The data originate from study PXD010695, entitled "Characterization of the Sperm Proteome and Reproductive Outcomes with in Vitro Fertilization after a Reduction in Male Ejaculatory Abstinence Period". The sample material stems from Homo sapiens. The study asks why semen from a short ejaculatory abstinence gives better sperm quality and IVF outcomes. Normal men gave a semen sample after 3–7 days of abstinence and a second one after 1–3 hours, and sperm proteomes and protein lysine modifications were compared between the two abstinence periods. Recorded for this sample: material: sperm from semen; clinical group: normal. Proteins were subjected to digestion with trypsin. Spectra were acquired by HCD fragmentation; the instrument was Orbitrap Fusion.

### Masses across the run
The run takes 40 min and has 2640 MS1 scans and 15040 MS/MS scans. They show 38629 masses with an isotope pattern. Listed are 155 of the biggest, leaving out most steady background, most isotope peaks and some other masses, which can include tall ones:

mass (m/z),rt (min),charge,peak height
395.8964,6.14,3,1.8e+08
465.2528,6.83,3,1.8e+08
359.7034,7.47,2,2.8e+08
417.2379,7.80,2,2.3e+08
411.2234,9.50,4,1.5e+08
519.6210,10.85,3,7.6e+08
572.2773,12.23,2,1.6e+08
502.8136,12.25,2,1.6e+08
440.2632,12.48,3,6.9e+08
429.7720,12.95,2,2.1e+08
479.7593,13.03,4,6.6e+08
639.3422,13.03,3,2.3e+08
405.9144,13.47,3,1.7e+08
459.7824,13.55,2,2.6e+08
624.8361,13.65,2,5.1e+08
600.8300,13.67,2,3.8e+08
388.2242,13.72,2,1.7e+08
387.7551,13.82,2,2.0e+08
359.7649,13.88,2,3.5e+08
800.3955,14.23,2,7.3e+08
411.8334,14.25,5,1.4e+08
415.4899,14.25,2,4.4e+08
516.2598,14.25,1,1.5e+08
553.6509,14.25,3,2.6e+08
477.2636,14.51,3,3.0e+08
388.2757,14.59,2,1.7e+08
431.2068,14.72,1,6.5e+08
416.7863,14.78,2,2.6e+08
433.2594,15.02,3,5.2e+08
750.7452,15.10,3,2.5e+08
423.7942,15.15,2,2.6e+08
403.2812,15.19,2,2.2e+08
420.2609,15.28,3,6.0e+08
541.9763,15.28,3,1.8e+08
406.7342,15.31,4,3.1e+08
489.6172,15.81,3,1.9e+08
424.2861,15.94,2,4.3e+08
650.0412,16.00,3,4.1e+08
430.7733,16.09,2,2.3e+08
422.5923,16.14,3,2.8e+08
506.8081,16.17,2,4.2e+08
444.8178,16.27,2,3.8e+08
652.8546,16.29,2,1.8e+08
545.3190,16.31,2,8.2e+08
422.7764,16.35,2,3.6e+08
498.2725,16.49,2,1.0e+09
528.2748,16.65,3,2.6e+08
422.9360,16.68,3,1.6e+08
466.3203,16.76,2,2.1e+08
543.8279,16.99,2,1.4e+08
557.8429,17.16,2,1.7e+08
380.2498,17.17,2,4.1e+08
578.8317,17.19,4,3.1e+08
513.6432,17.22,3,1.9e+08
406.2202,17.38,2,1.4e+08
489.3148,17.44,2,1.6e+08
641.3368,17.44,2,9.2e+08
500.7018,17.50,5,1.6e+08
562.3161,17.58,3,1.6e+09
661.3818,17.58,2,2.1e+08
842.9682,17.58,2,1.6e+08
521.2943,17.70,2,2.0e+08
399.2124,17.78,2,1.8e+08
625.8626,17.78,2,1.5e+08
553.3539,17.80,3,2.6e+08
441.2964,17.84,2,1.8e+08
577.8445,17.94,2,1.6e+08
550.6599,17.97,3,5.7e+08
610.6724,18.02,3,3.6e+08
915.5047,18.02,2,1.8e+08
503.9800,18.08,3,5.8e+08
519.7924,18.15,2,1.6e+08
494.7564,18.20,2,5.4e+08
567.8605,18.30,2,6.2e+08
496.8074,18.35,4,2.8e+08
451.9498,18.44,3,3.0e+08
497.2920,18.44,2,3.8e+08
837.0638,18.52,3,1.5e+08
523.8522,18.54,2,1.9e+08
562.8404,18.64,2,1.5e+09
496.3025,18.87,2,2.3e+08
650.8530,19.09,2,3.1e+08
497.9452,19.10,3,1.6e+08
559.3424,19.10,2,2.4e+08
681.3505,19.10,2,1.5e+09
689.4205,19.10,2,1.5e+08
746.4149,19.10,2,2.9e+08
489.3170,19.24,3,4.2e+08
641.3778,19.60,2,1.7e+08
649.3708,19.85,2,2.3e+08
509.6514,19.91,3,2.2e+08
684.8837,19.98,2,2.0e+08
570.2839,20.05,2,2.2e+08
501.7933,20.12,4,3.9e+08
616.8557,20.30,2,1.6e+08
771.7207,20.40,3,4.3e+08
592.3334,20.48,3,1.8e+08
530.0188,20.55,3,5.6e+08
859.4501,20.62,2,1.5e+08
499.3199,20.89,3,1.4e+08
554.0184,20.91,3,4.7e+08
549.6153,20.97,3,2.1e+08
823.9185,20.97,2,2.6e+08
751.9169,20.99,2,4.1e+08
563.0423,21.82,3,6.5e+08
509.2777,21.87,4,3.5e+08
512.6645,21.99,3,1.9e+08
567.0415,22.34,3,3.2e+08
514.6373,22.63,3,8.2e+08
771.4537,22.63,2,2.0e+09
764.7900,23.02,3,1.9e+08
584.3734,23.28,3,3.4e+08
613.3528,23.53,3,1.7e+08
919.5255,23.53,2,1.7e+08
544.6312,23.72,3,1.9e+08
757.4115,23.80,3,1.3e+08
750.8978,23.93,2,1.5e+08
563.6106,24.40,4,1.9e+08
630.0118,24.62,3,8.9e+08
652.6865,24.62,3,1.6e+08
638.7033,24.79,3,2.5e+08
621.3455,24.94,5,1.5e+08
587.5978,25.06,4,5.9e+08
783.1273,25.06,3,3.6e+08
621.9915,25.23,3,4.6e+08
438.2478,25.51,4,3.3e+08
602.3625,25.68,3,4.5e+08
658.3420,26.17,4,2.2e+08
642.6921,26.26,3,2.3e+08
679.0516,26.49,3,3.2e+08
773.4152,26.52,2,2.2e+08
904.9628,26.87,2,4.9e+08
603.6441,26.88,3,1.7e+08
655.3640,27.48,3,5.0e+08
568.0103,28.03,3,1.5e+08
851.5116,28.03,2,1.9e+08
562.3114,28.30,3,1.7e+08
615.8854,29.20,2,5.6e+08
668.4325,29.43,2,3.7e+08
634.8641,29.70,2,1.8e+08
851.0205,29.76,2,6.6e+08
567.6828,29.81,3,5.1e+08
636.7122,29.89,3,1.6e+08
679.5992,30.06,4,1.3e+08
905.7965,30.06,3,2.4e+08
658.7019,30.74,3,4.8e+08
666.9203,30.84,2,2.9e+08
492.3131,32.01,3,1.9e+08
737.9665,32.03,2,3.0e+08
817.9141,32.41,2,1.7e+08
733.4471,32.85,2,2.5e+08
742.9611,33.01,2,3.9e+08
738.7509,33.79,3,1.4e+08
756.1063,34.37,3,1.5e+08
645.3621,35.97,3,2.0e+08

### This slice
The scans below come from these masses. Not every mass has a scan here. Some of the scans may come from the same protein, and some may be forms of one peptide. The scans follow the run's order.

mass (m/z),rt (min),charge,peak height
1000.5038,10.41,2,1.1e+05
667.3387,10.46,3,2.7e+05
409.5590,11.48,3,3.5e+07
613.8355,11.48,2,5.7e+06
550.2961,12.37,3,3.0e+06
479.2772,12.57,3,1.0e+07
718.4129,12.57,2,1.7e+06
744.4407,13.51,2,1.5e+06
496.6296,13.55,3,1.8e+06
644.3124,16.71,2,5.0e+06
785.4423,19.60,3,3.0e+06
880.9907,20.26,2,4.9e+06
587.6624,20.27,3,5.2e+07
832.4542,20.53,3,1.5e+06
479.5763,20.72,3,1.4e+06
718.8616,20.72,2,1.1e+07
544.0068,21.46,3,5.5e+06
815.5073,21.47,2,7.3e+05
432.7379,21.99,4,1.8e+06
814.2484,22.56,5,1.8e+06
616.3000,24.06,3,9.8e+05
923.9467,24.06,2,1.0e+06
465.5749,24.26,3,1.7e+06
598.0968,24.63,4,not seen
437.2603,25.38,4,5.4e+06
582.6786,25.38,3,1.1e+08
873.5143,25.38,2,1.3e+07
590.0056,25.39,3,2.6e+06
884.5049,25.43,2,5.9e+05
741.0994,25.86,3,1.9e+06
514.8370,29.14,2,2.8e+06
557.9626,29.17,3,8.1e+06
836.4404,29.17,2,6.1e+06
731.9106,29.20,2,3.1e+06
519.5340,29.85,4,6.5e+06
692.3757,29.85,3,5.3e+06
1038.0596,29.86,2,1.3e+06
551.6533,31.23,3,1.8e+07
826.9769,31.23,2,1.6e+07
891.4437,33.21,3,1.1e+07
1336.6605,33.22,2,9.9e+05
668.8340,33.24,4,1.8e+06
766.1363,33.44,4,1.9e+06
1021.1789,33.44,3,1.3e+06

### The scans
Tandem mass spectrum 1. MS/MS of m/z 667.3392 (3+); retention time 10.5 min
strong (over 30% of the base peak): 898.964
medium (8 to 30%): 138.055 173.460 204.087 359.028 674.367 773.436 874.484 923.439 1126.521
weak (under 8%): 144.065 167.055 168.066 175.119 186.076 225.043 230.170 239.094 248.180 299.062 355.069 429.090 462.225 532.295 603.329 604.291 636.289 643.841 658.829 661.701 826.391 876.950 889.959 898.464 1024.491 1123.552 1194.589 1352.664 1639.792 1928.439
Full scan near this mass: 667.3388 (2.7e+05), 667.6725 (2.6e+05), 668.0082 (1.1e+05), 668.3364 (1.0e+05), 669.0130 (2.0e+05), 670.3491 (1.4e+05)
Peak identities:
mz,ion
138.055,oxonium HexNAc fragment
144.065,oxonium HexNAc fragment
168.066,oxonium HexNAc-2H2O
175.119,y1
186.076,oxonium HexNAc-H2O
204.087,oxonium HexNAc
230.170,whole tag
462.225,y9^2
532.295,b3
603.329,b4
674.367,b5
773.436,b6
826.391,y8
874.484,b7
898.964,Y0^2
923.439,y9
1024.491,y10
1123.552,y11
1194.589,y12
1352.664,y14
Candidate sequences:
1. [TMT6plex]-SQSAAVTPSSTTSSTR and O-linked sugar of composition HexNAc1 (+203.079 Da), position not fixed by the fragments (90%)
From: Proteasomal ubiquitin receptor ADRM1 (ADRM1, Q16186)

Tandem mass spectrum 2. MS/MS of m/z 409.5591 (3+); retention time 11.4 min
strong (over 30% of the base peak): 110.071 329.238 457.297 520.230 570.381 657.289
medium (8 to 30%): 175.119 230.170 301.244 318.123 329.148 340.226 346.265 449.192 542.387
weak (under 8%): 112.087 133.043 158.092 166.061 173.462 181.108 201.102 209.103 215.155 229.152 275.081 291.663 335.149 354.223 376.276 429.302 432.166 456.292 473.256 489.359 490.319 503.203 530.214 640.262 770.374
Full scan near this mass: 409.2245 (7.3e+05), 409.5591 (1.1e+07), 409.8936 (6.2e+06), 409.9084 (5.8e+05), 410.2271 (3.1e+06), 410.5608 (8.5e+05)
Peak identities:
mz,ion
110.071,immonium H
112.087,immonium R-17
133.043,immonium C(cam)
158.092,y1-17
175.119,y1
181.108,internal HA-28
209.103,internal HA
230.170,whole tag
275.081,internal NC[Carbamidomethyl]
301.244,a1
318.123,y2-17
329.148,y5^2
329.238,b1
335.149,y2
354.223,b4^2
429.302,a2
432.166,y3-17
449.192,y3
457.297,b2
503.203,y4-17
520.230,y4
542.387,a3
570.381,b3
640.262,y5-17
657.289,y5
770.374,y6
Candidate sequences:
1. [TMT6plex]-VQIHANC[Carbamidomethyl]R (99%)
From: Cilia- and flagella-associated protein 20 (CFAP20, Q9Y6A4)

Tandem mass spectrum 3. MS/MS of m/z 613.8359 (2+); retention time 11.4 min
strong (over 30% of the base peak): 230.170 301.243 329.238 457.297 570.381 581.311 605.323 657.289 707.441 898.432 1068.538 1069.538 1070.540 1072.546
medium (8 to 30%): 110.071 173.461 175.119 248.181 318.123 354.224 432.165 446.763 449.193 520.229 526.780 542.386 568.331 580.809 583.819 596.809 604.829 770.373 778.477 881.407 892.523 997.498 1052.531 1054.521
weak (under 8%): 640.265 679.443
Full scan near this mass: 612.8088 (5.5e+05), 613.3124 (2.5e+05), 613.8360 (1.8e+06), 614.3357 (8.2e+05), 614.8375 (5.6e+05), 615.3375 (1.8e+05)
The same neutral mass as scan 2, at another charge and at about the same time. The peaks in common include that scan's b2, b3, b4^2, y1, y3, y4, y5 and y6.
Peak identities:
mz,ion
110.071,immonium H
175.119,y1
230.170,whole tag
301.243,a1
318.123,y2-17
329.238,b1
354.224,b4^2
432.165,y3-17
446.763,b6^2
449.193,y3
457.297,b2
520.229,y4
526.780,b7^2
542.386,a3
570.381,b3
604.829,precursor-18^2
605.323,precursor-17^2
640.265,y5-17
657.289,y5
679.443,a4
707.441,b4
770.373,y6
778.477,b5
881.407,y7-17
892.523,b6
898.432,y7
Candidate sequences:
1. [TMT6plex]-VQIHANC[Carbamidomethyl]R (99%)
From: Cilia- and flagella-associated protein 20 (CFAP20, Q9Y6A4)

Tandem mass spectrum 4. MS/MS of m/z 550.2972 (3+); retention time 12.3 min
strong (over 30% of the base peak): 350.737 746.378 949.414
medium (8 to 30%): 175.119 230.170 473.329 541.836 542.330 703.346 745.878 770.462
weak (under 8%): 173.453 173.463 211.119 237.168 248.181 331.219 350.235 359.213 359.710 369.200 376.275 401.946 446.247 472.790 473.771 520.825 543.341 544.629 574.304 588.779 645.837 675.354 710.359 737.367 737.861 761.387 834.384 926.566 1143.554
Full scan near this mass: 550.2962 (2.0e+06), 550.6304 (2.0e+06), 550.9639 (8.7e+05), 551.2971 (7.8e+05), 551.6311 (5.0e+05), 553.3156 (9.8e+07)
Peak identities:
mz,ion
230.170,whole tag
237.168,y2^2
331.219,a1
350.737,y4^2
359.213,b1
376.275,y1
446.247,b2
473.329,y2
473.771,y6^2
574.304,b3
588.779,b8^2
645.837,y9^2
675.354,a4
703.346,b4
834.384,b5
949.414,b6
Candidate sequences:
1. [TMT6plex]-ESQEMDARPK[TMT6plex] (99%)
From: Adaptin ear-binding coat-associated protein 1 (NECAP1, Q8NC96)

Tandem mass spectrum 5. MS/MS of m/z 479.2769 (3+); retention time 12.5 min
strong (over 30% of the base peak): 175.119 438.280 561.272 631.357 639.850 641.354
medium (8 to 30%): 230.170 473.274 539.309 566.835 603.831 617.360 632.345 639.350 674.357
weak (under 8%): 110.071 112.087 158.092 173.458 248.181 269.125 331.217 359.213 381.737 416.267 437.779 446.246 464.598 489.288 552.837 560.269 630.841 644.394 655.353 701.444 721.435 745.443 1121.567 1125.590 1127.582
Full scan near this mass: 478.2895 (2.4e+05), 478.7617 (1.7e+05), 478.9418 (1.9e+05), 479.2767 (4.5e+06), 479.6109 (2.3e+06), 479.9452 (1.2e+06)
Peak identities:
mz,ion
112.087,immonium R-17
158.092,y1-17
175.119,y1
230.170,whole tag
331.217,y3^2
359.213,b1
381.737,y4^2
438.280,y5^2
446.246,b2
473.274,precursor-18^3
539.309,y7^2
561.272,b3
566.835,b6^2
631.357,b7^2
644.394,y3-17
674.357,b4
701.444,internal ITK[TMT6plex]E
745.443,y4-17
Candidate sequences:
1. [TMT6plex]-ESDITK[TMT6plex]ER (99%)
From: T-complex protein 1 subunit alpha (TCP1, P17987)

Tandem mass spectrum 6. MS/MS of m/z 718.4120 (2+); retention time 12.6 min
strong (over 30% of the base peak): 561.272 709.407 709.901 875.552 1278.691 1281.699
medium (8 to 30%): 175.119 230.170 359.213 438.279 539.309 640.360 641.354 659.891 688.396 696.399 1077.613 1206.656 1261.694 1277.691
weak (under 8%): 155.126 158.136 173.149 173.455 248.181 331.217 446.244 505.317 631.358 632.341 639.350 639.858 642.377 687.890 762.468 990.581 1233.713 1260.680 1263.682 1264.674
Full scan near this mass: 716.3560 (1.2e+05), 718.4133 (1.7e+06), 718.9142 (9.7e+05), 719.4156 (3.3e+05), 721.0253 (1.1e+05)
Same neutral mass as scan 5, in a different charge state and at about the same time. Recurring here: scan 5's b1, b2, b3, b7^2, y1, y5^2 and y7^2.
Peak identities:
mz,ion
175.119,y1
230.170,whole tag
331.217,a1
359.213,b1
438.279,y5^2
446.244,b2
539.309,y7^2
561.272,b3
631.358,b7^2
709.407,precursor-18^2
709.901,precursor-17^2
762.468,y4
875.552,y5
990.581,y6
1077.613,y7
1233.713,a7
1261.694,b7
Candidate sequences:
1. [TMT6plex]-ESDITK[TMT6plex]ER (99%)
From: T-complex protein 1 subunit alpha (TCP1, P17987)

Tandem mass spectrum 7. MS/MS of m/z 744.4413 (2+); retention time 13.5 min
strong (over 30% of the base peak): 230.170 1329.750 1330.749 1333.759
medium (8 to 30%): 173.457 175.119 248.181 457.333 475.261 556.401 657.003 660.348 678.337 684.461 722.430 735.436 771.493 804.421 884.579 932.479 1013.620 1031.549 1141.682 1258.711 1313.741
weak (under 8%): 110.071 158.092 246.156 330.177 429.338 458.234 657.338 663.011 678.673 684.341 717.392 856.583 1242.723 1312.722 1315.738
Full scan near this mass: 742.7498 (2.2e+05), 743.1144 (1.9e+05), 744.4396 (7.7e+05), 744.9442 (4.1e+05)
Peak identities:
mz,ion
158.092,y1-17
175.119,y1
230.170,whole tag
246.156,y2
330.177,y3-17
429.338,a2
457.333,b2
458.234,y4-17
475.261,y4
556.401,b3
684.461,b4
717.392,y6
735.436,precursor-18^2
771.493,b5
804.421,y7
856.583,a6
884.579,b6
932.479,y8
1013.620,b7
1031.549,y9
1141.682,b8
1242.723,b9
Candidate sequences:
1. K[TMT6plex]VVQSLEQTAR (60%)
2. [TMT6plex]-KVVQSLEQTAR (35%)
Same sequence; the site is what is uncertain.
From: Translin (TSN, Q15631)

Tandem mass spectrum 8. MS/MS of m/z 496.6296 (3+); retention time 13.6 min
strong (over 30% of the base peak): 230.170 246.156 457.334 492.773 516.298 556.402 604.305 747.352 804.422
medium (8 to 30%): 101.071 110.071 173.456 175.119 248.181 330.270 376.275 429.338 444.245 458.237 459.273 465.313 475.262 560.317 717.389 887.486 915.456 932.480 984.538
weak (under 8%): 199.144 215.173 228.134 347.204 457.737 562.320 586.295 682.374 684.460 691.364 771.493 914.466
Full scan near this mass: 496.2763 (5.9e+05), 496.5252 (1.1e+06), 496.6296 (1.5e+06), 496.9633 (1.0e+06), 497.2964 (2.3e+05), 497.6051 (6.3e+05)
Peak identities:
mz,ion
101.071,immonium Q
175.119,y1
199.144,internal VV
228.134,internal VQ
230.170,whole tag
246.156,y2
330.270,a1
347.204,y3
429.338,a2
457.334,b2
457.737,y8-18^2
458.237,y4-17
475.262,y4
556.402,b3
586.295,y5-18
604.305,y5
684.460,b4
717.389,y6
771.493,b5
804.422,y7
914.466,y8-18
915.456,y8-17
932.480,y8
Candidate sequences:
1. K[TMT6plex]VVQSLEQTAR (95%)
From: Translin (TSN, Q15631)

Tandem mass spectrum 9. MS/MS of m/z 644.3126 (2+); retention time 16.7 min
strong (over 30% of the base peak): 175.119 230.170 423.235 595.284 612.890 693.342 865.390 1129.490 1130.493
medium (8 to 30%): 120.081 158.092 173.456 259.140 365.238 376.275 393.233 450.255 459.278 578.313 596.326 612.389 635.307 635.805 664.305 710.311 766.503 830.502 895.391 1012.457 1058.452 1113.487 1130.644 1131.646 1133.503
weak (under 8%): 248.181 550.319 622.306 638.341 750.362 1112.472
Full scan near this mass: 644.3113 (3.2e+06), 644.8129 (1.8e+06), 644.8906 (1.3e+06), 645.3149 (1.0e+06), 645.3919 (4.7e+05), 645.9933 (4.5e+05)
Peak identities:
mz,ion
120.081,immonium F
158.092,y1-17
175.119,y1
230.170,whole tag
259.140,y2-17
365.238,a1
393.233,b1
423.235,y3
450.255,b2
550.319,a3
578.313,b3
595.284,y5
635.307,precursor-18^2
635.805,precursor-17^2
693.342,b4
710.311,y6
750.362,b5
865.390,b6
895.391,y8
1012.457,b7
Candidate sequences:
1. [TMT6plex]-YGQN[Deamidated]GDFTR (99%)
From: Signal recognition particle subunit SRP72 (SRP72, O76094)

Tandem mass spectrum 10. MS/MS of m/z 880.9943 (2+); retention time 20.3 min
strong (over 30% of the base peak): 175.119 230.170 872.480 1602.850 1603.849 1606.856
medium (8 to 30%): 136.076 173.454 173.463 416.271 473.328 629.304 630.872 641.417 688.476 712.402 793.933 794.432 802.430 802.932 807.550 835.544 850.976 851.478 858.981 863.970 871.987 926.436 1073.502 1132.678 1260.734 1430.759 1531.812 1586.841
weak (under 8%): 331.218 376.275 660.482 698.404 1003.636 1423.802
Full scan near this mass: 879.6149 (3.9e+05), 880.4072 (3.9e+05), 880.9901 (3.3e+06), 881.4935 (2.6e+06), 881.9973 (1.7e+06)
Peak identities:
mz,ion
136.076,immonium Y
175.119,y1
230.170,whole tag
331.218,b1
629.304,y4
630.872,b7^2
660.482,a2
688.476,b2
712.402,b8^2
793.933,b9^2
794.432,b9^2 13C
807.550,a3
835.544,b3
871.987,precursor-18^2
872.480,precursor-17^2
926.436,y7
1003.636,b5
1073.502,y8
1132.678,b6
1260.734,b7
1423.802,b8
1430.759,y9
Candidate sequences:
1. [TMT6plex]-TK[TMT6plex]FPAEQYYR (99%)
From: Translin (TSN, Q15631)

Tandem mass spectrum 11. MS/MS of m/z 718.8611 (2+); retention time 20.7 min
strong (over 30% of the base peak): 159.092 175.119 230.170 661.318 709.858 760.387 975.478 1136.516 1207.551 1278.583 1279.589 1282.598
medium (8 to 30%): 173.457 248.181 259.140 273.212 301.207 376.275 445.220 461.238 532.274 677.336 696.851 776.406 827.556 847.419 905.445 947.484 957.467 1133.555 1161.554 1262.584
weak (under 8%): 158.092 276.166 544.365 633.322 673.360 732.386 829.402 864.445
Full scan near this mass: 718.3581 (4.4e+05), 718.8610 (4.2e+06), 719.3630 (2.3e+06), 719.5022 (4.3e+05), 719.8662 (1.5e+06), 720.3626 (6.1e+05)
Peak identities:
mz,ion
158.092,y1-17
159.092,immonium W
175.119,y1
230.170,whole tag
259.140,y2-17
273.212,a1
276.166,y2
301.207,b1
445.220,y3-17
461.238,b2
532.274,b3
633.322,a4
661.318,b4
677.336,y5
709.858,precursor-18^2
732.386,a5
760.387,b5
776.406,y6
829.402,b6-18
847.419,b6
905.445,y7
947.484,a7
957.467,b7-18
975.478,b7
1133.555,a8
1136.516,y9
1161.554,b8
Candidate sequences:
1. [TMT6plex]-AC[Carbamidomethyl]AEVSQWTR (99%)
From: Glutathione S-transferase C-terminal domain-containing protein (GSTCD, Q8NEC7)

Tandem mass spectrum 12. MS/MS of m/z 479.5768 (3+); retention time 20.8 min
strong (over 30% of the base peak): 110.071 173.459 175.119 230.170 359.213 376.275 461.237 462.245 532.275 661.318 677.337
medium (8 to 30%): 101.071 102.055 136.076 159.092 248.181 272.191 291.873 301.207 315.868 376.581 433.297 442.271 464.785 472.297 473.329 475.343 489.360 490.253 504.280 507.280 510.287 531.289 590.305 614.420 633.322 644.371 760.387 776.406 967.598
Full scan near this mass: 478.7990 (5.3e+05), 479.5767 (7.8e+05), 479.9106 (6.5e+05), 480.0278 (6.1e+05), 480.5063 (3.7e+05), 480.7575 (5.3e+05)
The same neutral mass as scan 11, in a different charge state and at about the same time. Recurring here: scan 11's b1, b2, b3, b4, b5, y1, y5 and y6.
Peak identities:
mz,ion
101.071,immonium Q
102.055,immonium E
159.092,immonium W
175.119,y1
230.170,whole tag
301.207,b1
461.237,b2
462.245,y3
504.280,a3
532.275,b3
590.305,y4
633.322,a4
661.318,b4
677.337,y5
760.387,b5
776.406,y6
Candidate sequences:
1. [TMT6plex]-AC[Carbamidomethyl]AEVSQWTR (99%)
From: Glutathione S-transferase C-terminal domain-containing protein (GSTCD, Q8NEC7)

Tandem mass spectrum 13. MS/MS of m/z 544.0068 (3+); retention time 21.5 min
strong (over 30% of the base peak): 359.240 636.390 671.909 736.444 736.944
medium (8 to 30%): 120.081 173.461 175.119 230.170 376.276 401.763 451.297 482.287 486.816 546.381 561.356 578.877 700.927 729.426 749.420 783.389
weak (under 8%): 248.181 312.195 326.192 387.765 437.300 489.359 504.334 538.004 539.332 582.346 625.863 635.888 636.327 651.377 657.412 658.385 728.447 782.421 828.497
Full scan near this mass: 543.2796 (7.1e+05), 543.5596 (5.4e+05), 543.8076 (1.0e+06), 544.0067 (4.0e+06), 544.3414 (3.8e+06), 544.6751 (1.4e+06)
Peak identities:
mz,ion
175.119,y1
230.170,whole tag
359.240,y3
401.763,b4^2
451.297,b5^2
486.816,b6^2
538.004,precursor-18^3
578.877,b8^2
636.390,b9^2
657.412,y11^2
658.385,y6
671.909,b10^2
728.447,b11^2
729.426,y7
828.497,y8
Candidate sequences:
1. [TMT6plex]-SK[TMT6plex]GAVAIADAIR (99%)
From: Ran GTPase-activating protein 1 (RANGAP1, P46060)

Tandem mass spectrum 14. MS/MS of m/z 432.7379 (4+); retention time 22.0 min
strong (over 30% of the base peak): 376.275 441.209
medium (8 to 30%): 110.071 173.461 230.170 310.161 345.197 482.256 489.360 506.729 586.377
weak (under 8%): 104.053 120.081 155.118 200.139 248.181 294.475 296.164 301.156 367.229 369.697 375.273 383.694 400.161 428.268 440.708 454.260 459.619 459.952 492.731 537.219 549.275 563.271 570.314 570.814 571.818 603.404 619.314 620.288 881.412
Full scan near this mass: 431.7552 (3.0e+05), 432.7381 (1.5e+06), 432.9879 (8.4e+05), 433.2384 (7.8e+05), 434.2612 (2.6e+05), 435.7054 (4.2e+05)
Peak identities:
mz,ion
104.053,immonium M
110.071,immonium H
120.081,immonium F
230.170,whole tag
294.475,b5^3
301.156,b3-18^2
310.161,b3^2
345.197,b1
376.275,y1
383.694,b4^2
400.161,internal HFD
441.209,b5^2
454.260,a2
482.256,b2
489.360,y2
506.729,b6^2
537.219,internal HHFD
563.271,b7^2
586.377,y3-17
603.404,y3
619.314,b3
620.288,b8^2
881.412,b5
Candidate sequences:
1. [TMT6plex]-DHHFDMINIK[TMT6plex] (99%)
From: NADH dehydrogenase [ubiquinone] 1 alpha subcomplex assembly factor 4 (NDUFAF4, Q9P032)

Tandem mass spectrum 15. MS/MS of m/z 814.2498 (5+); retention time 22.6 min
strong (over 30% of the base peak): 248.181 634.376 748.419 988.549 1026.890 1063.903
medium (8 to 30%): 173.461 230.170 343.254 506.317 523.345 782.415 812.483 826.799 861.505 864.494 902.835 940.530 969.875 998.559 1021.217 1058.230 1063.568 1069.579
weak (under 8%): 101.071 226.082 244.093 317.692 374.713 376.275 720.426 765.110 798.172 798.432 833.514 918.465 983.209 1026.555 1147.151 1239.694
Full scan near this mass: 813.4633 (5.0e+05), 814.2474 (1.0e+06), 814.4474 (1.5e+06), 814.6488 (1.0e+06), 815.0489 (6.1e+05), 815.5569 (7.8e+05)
Peak identities: nothing assigned
Candidate sequences: unassigned

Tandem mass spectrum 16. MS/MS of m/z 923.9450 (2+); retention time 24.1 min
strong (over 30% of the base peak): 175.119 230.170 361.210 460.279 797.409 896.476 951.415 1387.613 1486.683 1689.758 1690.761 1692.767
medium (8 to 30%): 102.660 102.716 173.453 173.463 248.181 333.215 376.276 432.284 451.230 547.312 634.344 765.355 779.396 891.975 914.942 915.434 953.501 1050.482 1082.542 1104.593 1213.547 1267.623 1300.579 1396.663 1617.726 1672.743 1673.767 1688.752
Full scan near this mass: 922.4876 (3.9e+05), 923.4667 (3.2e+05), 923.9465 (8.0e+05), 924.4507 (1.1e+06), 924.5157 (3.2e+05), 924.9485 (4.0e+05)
Peak identities:
mz,ion
175.119,y1
230.170,whole tag
333.215,a1
361.210,b1
432.284,a2
451.230,y3
460.279,b2
547.312,b3
634.344,b4
765.355,y6
779.396,b5-18
797.409,b5
896.476,b6
914.942,precursor-18^2
915.434,precursor-17^2
951.415,y8
953.501,b7
1050.482,y9
1082.542,b8
1213.547,y10
1267.623,b10
1300.579,y11
1387.613,y12
1396.663,b11
1486.683,y13
Candidate sequences:
1. [TMT6plex]-MVSSYVGENAEFER (99%)
From: Succinyl-CoA:3-ketoacid coenzyme A transferase 1, mitochondrial (OXCT1, P55809)

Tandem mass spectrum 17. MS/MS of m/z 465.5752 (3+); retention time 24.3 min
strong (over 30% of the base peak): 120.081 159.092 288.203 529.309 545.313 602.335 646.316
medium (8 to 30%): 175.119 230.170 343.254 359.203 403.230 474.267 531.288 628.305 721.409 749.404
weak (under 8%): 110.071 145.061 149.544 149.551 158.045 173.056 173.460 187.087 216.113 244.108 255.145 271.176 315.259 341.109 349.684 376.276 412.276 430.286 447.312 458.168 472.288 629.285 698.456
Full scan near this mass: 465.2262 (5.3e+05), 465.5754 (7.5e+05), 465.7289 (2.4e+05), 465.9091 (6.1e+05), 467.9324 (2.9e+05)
Peak identities:
mz,ion
120.081,immonium F
145.061,internal DG-28
173.056,internal DG
175.119,y1
230.170,whole tag
271.176,y2-17
288.203,y2
315.259,a1
343.254,b1
403.230,y3
412.276,b2-18
430.286,b2
474.267,y4
531.288,y5
545.313,b3
602.335,b4
628.305,y6-18
629.285,y6-17
646.316,y6
721.409,a5
749.404,b5
Candidate sequences:
1. [TMT6plex]-LSDGFN[Deamidated]GADLR (99%)
From: 26S proteasome regulatory subunit 10B (PSMC6, P62333)

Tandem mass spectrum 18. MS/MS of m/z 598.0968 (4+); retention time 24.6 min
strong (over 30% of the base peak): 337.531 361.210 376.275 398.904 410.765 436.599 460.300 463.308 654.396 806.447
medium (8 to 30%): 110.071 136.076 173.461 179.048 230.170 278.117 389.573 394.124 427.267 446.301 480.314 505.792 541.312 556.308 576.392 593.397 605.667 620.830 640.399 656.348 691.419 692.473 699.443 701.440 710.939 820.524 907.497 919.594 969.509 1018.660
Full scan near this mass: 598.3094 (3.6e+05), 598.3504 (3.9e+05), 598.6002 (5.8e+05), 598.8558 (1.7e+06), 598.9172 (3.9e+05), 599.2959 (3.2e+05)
Peak identities:
mz,ion
110.071,immonium H
136.076,immonium Y
230.170,whole tag
337.531,b5^3
361.210,b6^3
376.275,y1
394.124,internal YDD
398.904,b7^3
436.599,b8^3
463.308,y2
505.792,b5^2
541.312,b6^2
576.392,y3
654.396,b8^2
691.419,y4
710.939,b9^2
806.447,y5
907.497,b12^2
969.509,y6
Candidate sequences:
1. [TMT6plex]-DNGK[TMT6plex]HALIIYDDLSK[TMT6plex] (99%)
From: ATP synthase F(1) complex subunit alpha, mitochondrial (ATP5F1A, P25705)

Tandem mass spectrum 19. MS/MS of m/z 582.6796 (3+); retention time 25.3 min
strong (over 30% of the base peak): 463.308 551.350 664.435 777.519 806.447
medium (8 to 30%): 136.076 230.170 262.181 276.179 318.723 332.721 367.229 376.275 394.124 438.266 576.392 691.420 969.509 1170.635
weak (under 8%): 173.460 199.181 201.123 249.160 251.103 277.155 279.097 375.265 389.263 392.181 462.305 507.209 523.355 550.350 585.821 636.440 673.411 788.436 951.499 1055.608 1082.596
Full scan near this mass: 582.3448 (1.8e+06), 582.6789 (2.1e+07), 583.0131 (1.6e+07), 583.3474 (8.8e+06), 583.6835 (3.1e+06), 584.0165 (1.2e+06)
Compared with scan 18, the neutral mass is about 643.34 Da lighter. Shared peaks include that scan's y1, y2, y3, y4, y5 and y6. Shifted by that mass, divided by the ion's charge: scan 18's b8^2 to 332.721 (b4^2 here), b9^2 to 389.263 (b5^2 here), b12^2 to 585.821 (b8^2 here).
Peak identities:
mz,ion
136.076,immonium Y
201.123,internal LS
230.170,whole tag
249.160,internal IY-28
251.103,internal YD-28
276.179,b3^2
277.155,internal IY
279.097,internal YD
332.721,b4^2
367.229,b1
376.275,y1
389.263,b5^2
392.181,internal IYD
394.124,internal YDD
438.266,b2
463.308,y2
507.209,internal IYDD
523.355,a3
551.350,b3
576.392,y3
585.821,b8^2
636.440,a4
664.435,b4
673.411,y4-18
691.420,y4
777.519,b5
788.436,y5-18
806.447,y5
951.499,y6-18
969.509,y6
1055.608,b7
1082.596,y7
1170.635,b8
Candidate sequences:
1. [TMT6plex]-HALIIYDDLSK[TMT6plex] (99%)
From: ATP synthase F(1) complex subunit alpha, mitochondrial (ATP5F1A, P25705)

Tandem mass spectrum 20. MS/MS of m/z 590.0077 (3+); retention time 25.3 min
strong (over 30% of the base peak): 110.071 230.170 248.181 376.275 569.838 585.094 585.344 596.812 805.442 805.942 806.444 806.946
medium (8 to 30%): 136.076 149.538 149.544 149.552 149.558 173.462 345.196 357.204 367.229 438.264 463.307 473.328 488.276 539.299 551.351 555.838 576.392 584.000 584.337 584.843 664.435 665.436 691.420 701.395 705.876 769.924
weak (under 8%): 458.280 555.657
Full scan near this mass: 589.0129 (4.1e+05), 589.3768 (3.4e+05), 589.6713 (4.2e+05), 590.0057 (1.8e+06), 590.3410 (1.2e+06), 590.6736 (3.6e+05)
Compared with scan 19, the neutral mass is about 21.98 Da heavier. Recurring here: scan 19's b1, b2, b3, b4, y1, y2, y3 and y4. Shifted by that mass, divided by the ion's charge: that scan's b8^2 to 596.812.
Peak identities:
mz,ion
110.071,immonium H
136.076,immonium Y
230.170,whole tag
367.229,b1
376.275,y1
438.264,b2
463.307,y2
539.299,b7^2
551.351,b3
576.392,y3
584.000,precursor-18^3
584.337,precursor-18^3 13C
596.812,b8^2
664.435,b4
691.420,y4
701.395,y10^2
Candidate sequences:
1. [TMT6plex]-HALIIYDDLSK[TMT6plex] and a sodium ion in place of a proton (+21.982 Da), position not fixed by the fragments (90%)
From: ATP synthase F(1) complex subunit alpha, mitochondrial (ATP5F1A, P25705)

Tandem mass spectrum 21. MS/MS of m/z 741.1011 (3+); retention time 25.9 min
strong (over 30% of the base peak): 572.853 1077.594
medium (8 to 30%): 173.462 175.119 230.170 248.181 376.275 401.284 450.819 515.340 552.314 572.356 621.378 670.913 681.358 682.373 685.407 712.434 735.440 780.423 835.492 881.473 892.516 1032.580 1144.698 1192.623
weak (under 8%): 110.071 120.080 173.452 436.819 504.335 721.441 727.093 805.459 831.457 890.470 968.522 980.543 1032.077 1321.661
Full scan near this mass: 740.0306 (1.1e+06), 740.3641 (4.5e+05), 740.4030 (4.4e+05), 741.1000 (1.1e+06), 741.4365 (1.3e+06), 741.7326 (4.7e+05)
Peak identities:
mz,ion
175.119,y1
230.170,whole tag
401.284,b3^2
450.819,b4^2
515.340,b5^2
552.314,y4
572.853,b6^2
621.378,b7^2
670.913,b8^2
681.358,y5
712.434,b9-18^2
721.441,b9^2
780.423,y6
835.492,b11^2
881.473,y7
980.543,y8
1077.594,y9
1144.698,b6
1192.623,y10
1321.661,y11
Candidate sequences:
1. [TMT6plex]-K[TMT6plex]LTVEDPVTVEYITR (99%)
From: Proteasome subunit alpha-type 8 (PSMA8, Q8TAA3)

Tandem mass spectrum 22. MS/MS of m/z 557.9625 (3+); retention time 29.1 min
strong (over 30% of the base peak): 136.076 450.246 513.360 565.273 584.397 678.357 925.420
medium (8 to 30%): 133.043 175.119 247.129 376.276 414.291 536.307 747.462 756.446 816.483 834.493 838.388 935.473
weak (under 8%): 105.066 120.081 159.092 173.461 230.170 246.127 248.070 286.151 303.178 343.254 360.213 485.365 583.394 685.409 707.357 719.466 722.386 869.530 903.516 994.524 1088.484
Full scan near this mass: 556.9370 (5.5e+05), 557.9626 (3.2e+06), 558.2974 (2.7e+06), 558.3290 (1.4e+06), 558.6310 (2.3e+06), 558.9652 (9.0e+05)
Peak identities:
mz,ion
120.081,immonium F
133.043,immonium C(cam)
136.076,immonium Y
175.119,y1
230.170,whole tag
248.070,internal SC[Carbamidomethyl]
286.151,y2-17
303.178,y2
343.254,b1
414.291,b2
450.246,y3
485.365,a3
513.360,b3
565.273,y4
584.397,b4
678.357,y5
719.466,a5
747.462,b5
816.483,b6-18
834.493,b6
838.388,y6
925.420,y7
994.524,b7
1088.484,y8
Candidate sequences:
1. [TMT6plex]-LAVAYSC[Carbamidomethyl]LDFQR (99%)
From: Dynein axonemal intermediate chain 2 (DNAI2, Q9GZS0)

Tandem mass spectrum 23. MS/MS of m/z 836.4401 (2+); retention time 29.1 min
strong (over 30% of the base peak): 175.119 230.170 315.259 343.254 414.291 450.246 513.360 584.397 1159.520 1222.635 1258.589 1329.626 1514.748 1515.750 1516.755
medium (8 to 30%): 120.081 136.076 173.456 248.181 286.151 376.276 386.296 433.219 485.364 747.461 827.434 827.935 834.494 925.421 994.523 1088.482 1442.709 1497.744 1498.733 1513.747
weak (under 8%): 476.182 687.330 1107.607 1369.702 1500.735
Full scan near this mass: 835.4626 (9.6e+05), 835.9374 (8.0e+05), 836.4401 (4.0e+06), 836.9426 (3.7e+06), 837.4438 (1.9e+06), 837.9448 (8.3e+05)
Same neutral mass as scan 22, in a different charge state and at about the same time. Recurring here: that scan's b4, b5, b6, b7, y1, y3, y7 and y8.
Peak identities:
mz,ion
120.081,immonium F
136.076,immonium Y
175.119,y1
230.170,whole tag
286.151,y2-17
315.259,a1
343.254,b1
386.296,a2
414.291,b2
433.219,y3-17
450.246,y3
476.182,internal SC[Carbamidomethyl]LD
485.364,a3
513.360,b3
584.397,b4
747.461,b5
827.434,precursor-18^2
827.935,precursor-18^2 13C
834.494,b6
925.421,y7
994.523,b7
1088.482,y8
1107.607,b8
1159.520,y9
1222.635,b9
1258.589,y10
1329.626,y11
1369.702,b10
Candidate sequences:
1. [TMT6plex]-LAVAYSC[Carbamidomethyl]LDFQR (99%)
From: Dynein axonemal intermediate chain 2 (DNAI2, Q9GZS0)

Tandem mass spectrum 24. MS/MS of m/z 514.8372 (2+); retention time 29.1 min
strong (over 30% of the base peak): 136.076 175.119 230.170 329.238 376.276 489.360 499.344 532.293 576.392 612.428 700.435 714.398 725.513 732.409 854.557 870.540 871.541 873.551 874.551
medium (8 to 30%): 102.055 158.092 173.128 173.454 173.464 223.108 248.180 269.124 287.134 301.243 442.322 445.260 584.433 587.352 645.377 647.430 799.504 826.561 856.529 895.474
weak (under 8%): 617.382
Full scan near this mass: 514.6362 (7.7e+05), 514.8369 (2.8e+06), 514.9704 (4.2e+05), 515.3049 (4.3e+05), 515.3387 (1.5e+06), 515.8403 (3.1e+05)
Peak identities:
mz,ion
102.055,immonium E
158.092,y1-17
175.119,y1
230.170,whole tag
287.134,y2-17
301.243,a1
329.238,b1
442.322,b2
499.344,b3
584.433,a4
587.352,y5
612.428,b4
700.435,y6
725.513,b5
826.561,a6
854.557,b6
Candidate sequences:
1. [TMT6plex]-VLGLLER (99%)
From: Nondiscriminating glutamyl-tRNA synthetase EARS2, mitochondrial (EARS2, Q5JPH6)

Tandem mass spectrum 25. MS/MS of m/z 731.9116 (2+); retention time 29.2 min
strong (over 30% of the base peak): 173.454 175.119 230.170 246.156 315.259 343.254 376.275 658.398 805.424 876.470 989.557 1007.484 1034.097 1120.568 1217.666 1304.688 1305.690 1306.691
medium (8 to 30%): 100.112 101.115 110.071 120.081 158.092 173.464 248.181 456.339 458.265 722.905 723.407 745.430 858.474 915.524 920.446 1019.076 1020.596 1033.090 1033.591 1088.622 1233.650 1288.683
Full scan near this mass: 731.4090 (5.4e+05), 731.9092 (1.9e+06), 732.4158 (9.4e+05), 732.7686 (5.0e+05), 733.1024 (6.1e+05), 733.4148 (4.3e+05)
Peak identities:
mz,ion
158.092,y1-17
175.119,y1
230.170,whole tag
246.156,y2
315.259,a1
343.254,b1
456.339,b2
658.398,b4
722.905,precursor-18^2
723.407,precursor-18^2 13C
745.430,b5
805.424,y7
876.470,b6
920.446,y8
989.557,b7
1007.484,y9
1088.622,b8
1120.568,y10
1217.666,b9
Candidate sequences:
1. [TMT6plex]-LLSDSMLVEAR (99%)
From: Histone deacetylase 11 (HDAC11, Q96DB2)

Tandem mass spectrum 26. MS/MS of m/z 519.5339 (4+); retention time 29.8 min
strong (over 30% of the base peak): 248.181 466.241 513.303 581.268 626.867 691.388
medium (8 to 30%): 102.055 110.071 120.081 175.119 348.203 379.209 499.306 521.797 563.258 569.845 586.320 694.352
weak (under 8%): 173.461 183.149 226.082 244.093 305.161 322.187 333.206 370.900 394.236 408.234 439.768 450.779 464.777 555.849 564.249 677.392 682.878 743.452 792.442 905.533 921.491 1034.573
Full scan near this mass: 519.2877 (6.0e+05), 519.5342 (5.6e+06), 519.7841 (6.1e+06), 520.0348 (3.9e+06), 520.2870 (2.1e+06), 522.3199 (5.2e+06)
Peak identities:
mz,ion
102.055,immonium E
110.071,immonium H
120.081,immonium F
175.119,y1
226.082,internal NE-18
244.093,internal NE
305.161,y2-17
322.187,y2
379.209,y3
439.768,b6^2
466.241,y4
513.303,b7^2
563.258,y5-18
569.845,b8^2
581.268,y5
626.867,b9^2
682.878,b10-17^2
691.388,b10^2
694.352,y6
Candidate sequences:
1. [TMT6plex]-PLHISTFINELDSGFR (99%)
From: Translin (TSN, Q15631)

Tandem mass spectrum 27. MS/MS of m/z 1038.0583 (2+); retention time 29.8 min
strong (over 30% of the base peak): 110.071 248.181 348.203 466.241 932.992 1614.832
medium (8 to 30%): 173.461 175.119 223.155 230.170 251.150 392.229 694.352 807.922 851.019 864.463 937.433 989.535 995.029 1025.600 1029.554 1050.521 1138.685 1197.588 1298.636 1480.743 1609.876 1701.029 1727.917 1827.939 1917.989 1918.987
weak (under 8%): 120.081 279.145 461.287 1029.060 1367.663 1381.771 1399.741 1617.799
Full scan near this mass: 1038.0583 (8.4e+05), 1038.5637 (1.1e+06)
Same neutral mass as scan 26, at another charge and at about the same time. Recurring here: that scan's y1, y4 and y6.
Peak identities:
mz,ion
110.071,immonium H
120.081,immonium F
175.119,y1
223.155,internal LH-28
230.170,whole tag
251.150,internal LH
466.241,y4
694.352,y6
937.433,y8
1025.600,b7
1029.060,precursor-18^2
1029.554,precursor-17^2
1050.521,y9
1138.685,b8
1197.588,y10
1298.636,y11
1367.663,y12-18
1381.771,b10
1480.743,y13-18
1609.876,b12
1617.799,y14-18
Candidate sequences:
1. [TMT6plex]-PLHISTFINELDSGFR (90%)
From: Translin (TSN, Q15631)

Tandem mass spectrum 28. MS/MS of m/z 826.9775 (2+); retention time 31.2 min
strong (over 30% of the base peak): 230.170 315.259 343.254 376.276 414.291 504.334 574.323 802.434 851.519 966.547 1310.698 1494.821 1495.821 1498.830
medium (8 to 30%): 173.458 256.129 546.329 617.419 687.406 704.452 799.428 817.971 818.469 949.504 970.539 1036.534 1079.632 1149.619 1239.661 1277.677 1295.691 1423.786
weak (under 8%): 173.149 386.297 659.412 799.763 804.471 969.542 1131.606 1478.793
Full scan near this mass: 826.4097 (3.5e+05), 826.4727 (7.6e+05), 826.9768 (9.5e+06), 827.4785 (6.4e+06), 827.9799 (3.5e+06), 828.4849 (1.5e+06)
Peak identities:
mz,ion
230.170,whole tag
315.259,a1
343.254,b1
376.276,y1
386.297,a2
414.291,b2
504.334,y2
546.329,a3
574.323,b3
617.419,y3
659.412,a4
687.406,b4
704.452,y4
802.434,b5
817.971,precursor-18^2
818.469,precursor-17^2
851.519,y5
949.504,b6
966.547,y6
1036.534,b7
1079.632,y7
1131.606,b8-18
1149.619,b8
1239.661,y8
1277.677,b9
1310.698,y9
Candidate sequences:
1. [TMT6plex]-IAC[Carbamidomethyl]LDFSLQK[TMT6plex] (99%)
From: T-complex protein 1 subunit alpha (TCP1, P17987)

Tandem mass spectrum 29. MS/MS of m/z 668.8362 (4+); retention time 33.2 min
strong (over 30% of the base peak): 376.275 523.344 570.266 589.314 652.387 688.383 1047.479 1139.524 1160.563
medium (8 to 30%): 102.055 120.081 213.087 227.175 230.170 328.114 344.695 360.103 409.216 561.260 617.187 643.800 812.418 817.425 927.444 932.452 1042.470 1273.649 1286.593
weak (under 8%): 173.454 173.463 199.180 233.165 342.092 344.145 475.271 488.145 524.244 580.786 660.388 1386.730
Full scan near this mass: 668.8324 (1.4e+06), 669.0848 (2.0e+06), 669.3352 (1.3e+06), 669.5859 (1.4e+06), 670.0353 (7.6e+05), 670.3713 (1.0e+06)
Peak identities:
mz,ion
102.055,immonium E
120.081,immonium F
199.180,internal LI-28
213.087,internal PD
227.175,internal LI
230.170,whole tag
328.114,internal PDD
342.092,internal EDD-18
344.145,internal VED
360.103,internal EDD
376.275,y1
475.271,b3
488.145,internal PDDC[Carbamidomethyl]
523.344,y2
561.260,y7-18^2
570.266,y7^2
589.314,b4
617.187,internal PDDC[Carbamidomethyl]E
643.800,y8^2
652.387,y3
660.388,a5
688.383,b5
812.418,y4
817.425,b6
927.444,y5
932.452,b7
1042.470,y6
1047.479,b8
1139.524,y7
1160.563,b9
1273.649,b10
1286.593,y8
1386.730,b11
Candidate sequences:
1. [TMT6plex]-TSGNVEDDLIIFPDDC[Carbamidomethyl]EFK[TMT6plex] (99%)
From: Proteasomal ubiquitin receptor ADRM1 (ADRM1, Q16186)

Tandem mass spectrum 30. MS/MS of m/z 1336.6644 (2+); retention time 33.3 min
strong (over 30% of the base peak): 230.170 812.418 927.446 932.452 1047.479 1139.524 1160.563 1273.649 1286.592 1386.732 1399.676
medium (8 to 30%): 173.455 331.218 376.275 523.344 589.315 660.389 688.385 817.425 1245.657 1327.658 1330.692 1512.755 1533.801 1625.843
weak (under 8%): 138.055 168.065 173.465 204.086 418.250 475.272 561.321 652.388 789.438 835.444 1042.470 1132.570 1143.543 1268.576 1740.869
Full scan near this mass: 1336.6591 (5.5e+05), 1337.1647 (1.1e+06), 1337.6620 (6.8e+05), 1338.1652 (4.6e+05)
Same neutral mass as scan 29, at another charge and at about the same time. The peaks in common include scan 29's y1, y2, y3, y4, y5, y6, y7 and y8.
Peak identities:
mz,ion
230.170,whole tag
331.218,b1
376.275,y1
418.250,b2
475.272,b3
523.344,y2
561.321,a4
589.315,b4
652.388,y3
660.389,a5
688.385,b5
812.418,y4
817.425,b6
927.446,y5
932.452,b7
1042.470,y6
1047.479,b8
1132.570,a9
1139.524,y7
1143.543,b9-17
1160.563,b9
1245.657,a10
1268.576,y8-18
1273.649,b10
1286.592,y8
1327.658,precursor-18^2
1386.732,b11
1399.676,y9
1512.755,y10
1533.801,b12
1625.843,y11
1740.869,y12
Candidate sequences:
1. [TMT6plex]-TSGNVEDDLIIFPDDC[Carbamidomethyl]EFK[TMT6plex] (99%)
From: Proteasomal ubiquitin receptor ADRM1 (ADRM1, Q16186)

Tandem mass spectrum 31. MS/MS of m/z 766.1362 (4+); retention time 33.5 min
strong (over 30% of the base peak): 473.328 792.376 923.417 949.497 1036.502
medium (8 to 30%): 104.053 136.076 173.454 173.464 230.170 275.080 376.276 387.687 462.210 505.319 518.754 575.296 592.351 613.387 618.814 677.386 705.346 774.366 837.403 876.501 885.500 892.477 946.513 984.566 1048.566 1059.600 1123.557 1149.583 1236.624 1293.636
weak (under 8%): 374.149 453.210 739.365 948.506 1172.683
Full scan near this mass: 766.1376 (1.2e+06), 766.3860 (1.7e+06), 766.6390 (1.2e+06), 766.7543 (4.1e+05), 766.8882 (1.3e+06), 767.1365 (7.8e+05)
Peak identities:
mz,ion
104.053,immonium M
136.076,immonium Y
230.170,whole tag
275.080,internal NC[Carbamidomethyl]
374.149,internal NC[Carbamidomethyl]V
376.276,y1
473.328,y2
613.387,y4-64
677.386,y4
705.346,b4
774.366,b5-18
792.376,b5
885.500,y7-64
892.477,y6
923.417,b6
949.497,y7
984.566,y8-64
1036.502,b7
1048.566,y8
1149.583,b8
1236.624,b9
1293.636,b10
Candidate sequences:
1. [TMT6plex]-SQMESMLISGYALNC[Carbamidomethyl]VVGSQGM[Oxidation]PK[TMT6plex] (99%)
From: T-complex protein 1 subunit alpha (TCP1, P17987)

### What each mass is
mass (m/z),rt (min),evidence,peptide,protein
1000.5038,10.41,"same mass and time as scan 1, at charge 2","[TMT6plex]-SQSAAVTPSSTTSSTR, carrying O-linked sugar of composition HexNAc1 (+203.079 Da) at an undetermined site",ADRM1
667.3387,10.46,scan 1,"[TMT6plex]-SQSAAVTPSSTTSSTR and O-linked sugar of composition HexNAc1 (+203.079 Da), position not fixed by the fragments",ADRM1
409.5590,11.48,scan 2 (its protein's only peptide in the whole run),[TMT6plex]-VQIHANC[Carbamidomethyl]R,CFAP20 (rests on one peptide)
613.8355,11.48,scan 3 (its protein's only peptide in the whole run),[TMT6plex]-VQIHANC[Carbamidomethyl]R,CFAP20 (rests on one peptide)
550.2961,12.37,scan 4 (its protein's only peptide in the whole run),[TMT6plex]-ESQEMDARPK[TMT6plex],NECAP1 (rests on one peptide)
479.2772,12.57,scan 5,[TMT6plex]-ESDITK[TMT6plex]ER,TCP1
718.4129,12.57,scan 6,[TMT6plex]-ESDITK[TMT6plex]ER,TCP1
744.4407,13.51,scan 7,K[TMT6plex]VVQSLEQTAR (site uncertain),TSN
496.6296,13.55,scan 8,K[TMT6plex]VVQSLEQTAR,TSN
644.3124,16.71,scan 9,[TMT6plex]-YGQN[Deamidated]GDFTR,SRP72
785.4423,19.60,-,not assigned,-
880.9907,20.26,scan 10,[TMT6plex]-TK[TMT6plex]FPAEQYYR,TSN
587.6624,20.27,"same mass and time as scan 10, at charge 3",[TMT6plex]-TK[TMT6plex]FPAEQYYR,TSN
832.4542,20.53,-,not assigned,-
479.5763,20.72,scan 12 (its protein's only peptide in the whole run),[TMT6plex]-AC[Carbamidomethyl]AEVSQWTR,GSTCD (rests on one peptide)
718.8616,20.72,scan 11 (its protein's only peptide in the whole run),[TMT6plex]-AC[Carbamidomethyl]AEVSQWTR,GSTCD (rests on one peptide)
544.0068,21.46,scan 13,[TMT6plex]-SK[TMT6plex]GAVAIADAIR,RANGAP1
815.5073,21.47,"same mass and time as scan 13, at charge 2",[TMT6plex]-SK[TMT6plex]GAVAIADAIR,RANGAP1
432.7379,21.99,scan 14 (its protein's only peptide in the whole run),[TMT6plex]-DHHFDMINIK[TMT6plex],NDUFAF4 (rests on one peptide)
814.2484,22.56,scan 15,not assigned,-
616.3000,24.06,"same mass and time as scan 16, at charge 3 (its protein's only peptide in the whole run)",[TMT6plex]-MVSSYVGENAEFER,OXCT1 (rests on one peptide)
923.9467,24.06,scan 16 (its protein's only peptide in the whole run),[TMT6plex]-MVSSYVGENAEFER,OXCT1 (rests on one peptide)
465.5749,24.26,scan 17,[TMT6plex]-LSDGFN[Deamidated]GADLR,PSMC6
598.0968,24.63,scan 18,[TMT6plex]-DNGK[TMT6plex]HALIIYDDLSK[TMT6plex],ATP5F1A
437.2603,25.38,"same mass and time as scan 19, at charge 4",[TMT6plex]-HALIIYDDLSK[TMT6plex],ATP5F1A
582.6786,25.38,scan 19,[TMT6plex]-HALIIYDDLSK[TMT6plex],ATP5F1A
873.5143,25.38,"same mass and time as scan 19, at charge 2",[TMT6plex]-HALIIYDDLSK[TMT6plex],ATP5F1A
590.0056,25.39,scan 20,[TMT6plex]-HALIIYDDLSK[TMT6plex] with a sodium ion in place of a proton (+21.982 Da); the site is not settled,ATP5F1A
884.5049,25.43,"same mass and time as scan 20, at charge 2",[TMT6plex]-HALIIYDDLSK[TMT6plex] with a sodium ion in place of a proton (+21.982 Da); the site is not settled,ATP5F1A
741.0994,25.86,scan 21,[TMT6plex]-K[TMT6plex]LTVEDPVTVEYITR,PSMA8
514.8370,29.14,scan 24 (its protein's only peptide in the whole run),[TMT6plex]-VLGLLER,EARS2 (rests on one peptide)
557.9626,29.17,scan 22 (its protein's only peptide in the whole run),[TMT6plex]-LAVAYSC[Carbamidomethyl]LDFQR,DNAI2 (rests on one peptide)
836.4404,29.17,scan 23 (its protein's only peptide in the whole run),[TMT6plex]-LAVAYSC[Carbamidomethyl]LDFQR,DNAI2 (rests on one peptide)
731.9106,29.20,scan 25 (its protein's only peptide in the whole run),[TMT6plex]-LLSDSMLVEAR,HDAC11 (rests on one peptide)
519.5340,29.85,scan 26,[TMT6plex]-PLHISTFINELDSGFR,TSN
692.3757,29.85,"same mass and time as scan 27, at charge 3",[TMT6plex]-PLHISTFINELDSGFR,TSN
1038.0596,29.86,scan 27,[TMT6plex]-PLHISTFINELDSGFR,TSN
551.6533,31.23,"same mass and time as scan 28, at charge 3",[TMT6plex]-IAC[Carbamidomethyl]LDFSLQK[TMT6plex],TCP1
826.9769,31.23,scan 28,[TMT6plex]-IAC[Carbamidomethyl]LDFSLQK[TMT6plex],TCP1
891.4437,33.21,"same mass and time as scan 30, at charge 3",[TMT6plex]-TSGNVEDDLIIFPDDC[Carbamidomethyl]EFK[TMT6plex],ADRM1
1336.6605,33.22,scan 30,[TMT6plex]-TSGNVEDDLIIFPDDC[Carbamidomethyl]EFK[TMT6plex],ADRM1
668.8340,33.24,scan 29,[TMT6plex]-TSGNVEDDLIIFPDDC[Carbamidomethyl]EFK[TMT6plex],ADRM1
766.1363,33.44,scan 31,[TMT6plex]-SQMESMLISGYALNC[Carbamidomethyl]VVGSQGM[Oxidation]PK[TMT6plex],TCP1
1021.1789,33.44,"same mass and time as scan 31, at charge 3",[TMT6plex]-SQMESMLISGYALNC[Carbamidomethyl]VVGSQGM[Oxidation]PK[TMT6plex],TCP1

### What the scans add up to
- Scans 1, 29 and 30: 2 peptides of Proteasomal ubiquitin receptor ADRM1 (ADRM1, Q16186). These scans cover residues 65-83 and 211-226 of its 407 residues.
- Scans 5, 6, 28 and 31: 3 peptides of T-complex protein 1 subunit alpha (TCP1, P17987). These scans cover residues 204-227, 234-243 and 267-274 of its 556 residues.
- Scans 7, 8, 10, 26 and 27: 3 peptides of Translin (TSN, Q15631). These scans cover residues 26-36, 77-86 and 167-182 of its 228 residues.
- Scans 18, 19 and 20: 2 peptides of ATP synthase F(1) complex subunit alpha, mitochondrial (ATP5F1A, P25705). These scans cover residues 302-316 of its 553 residues.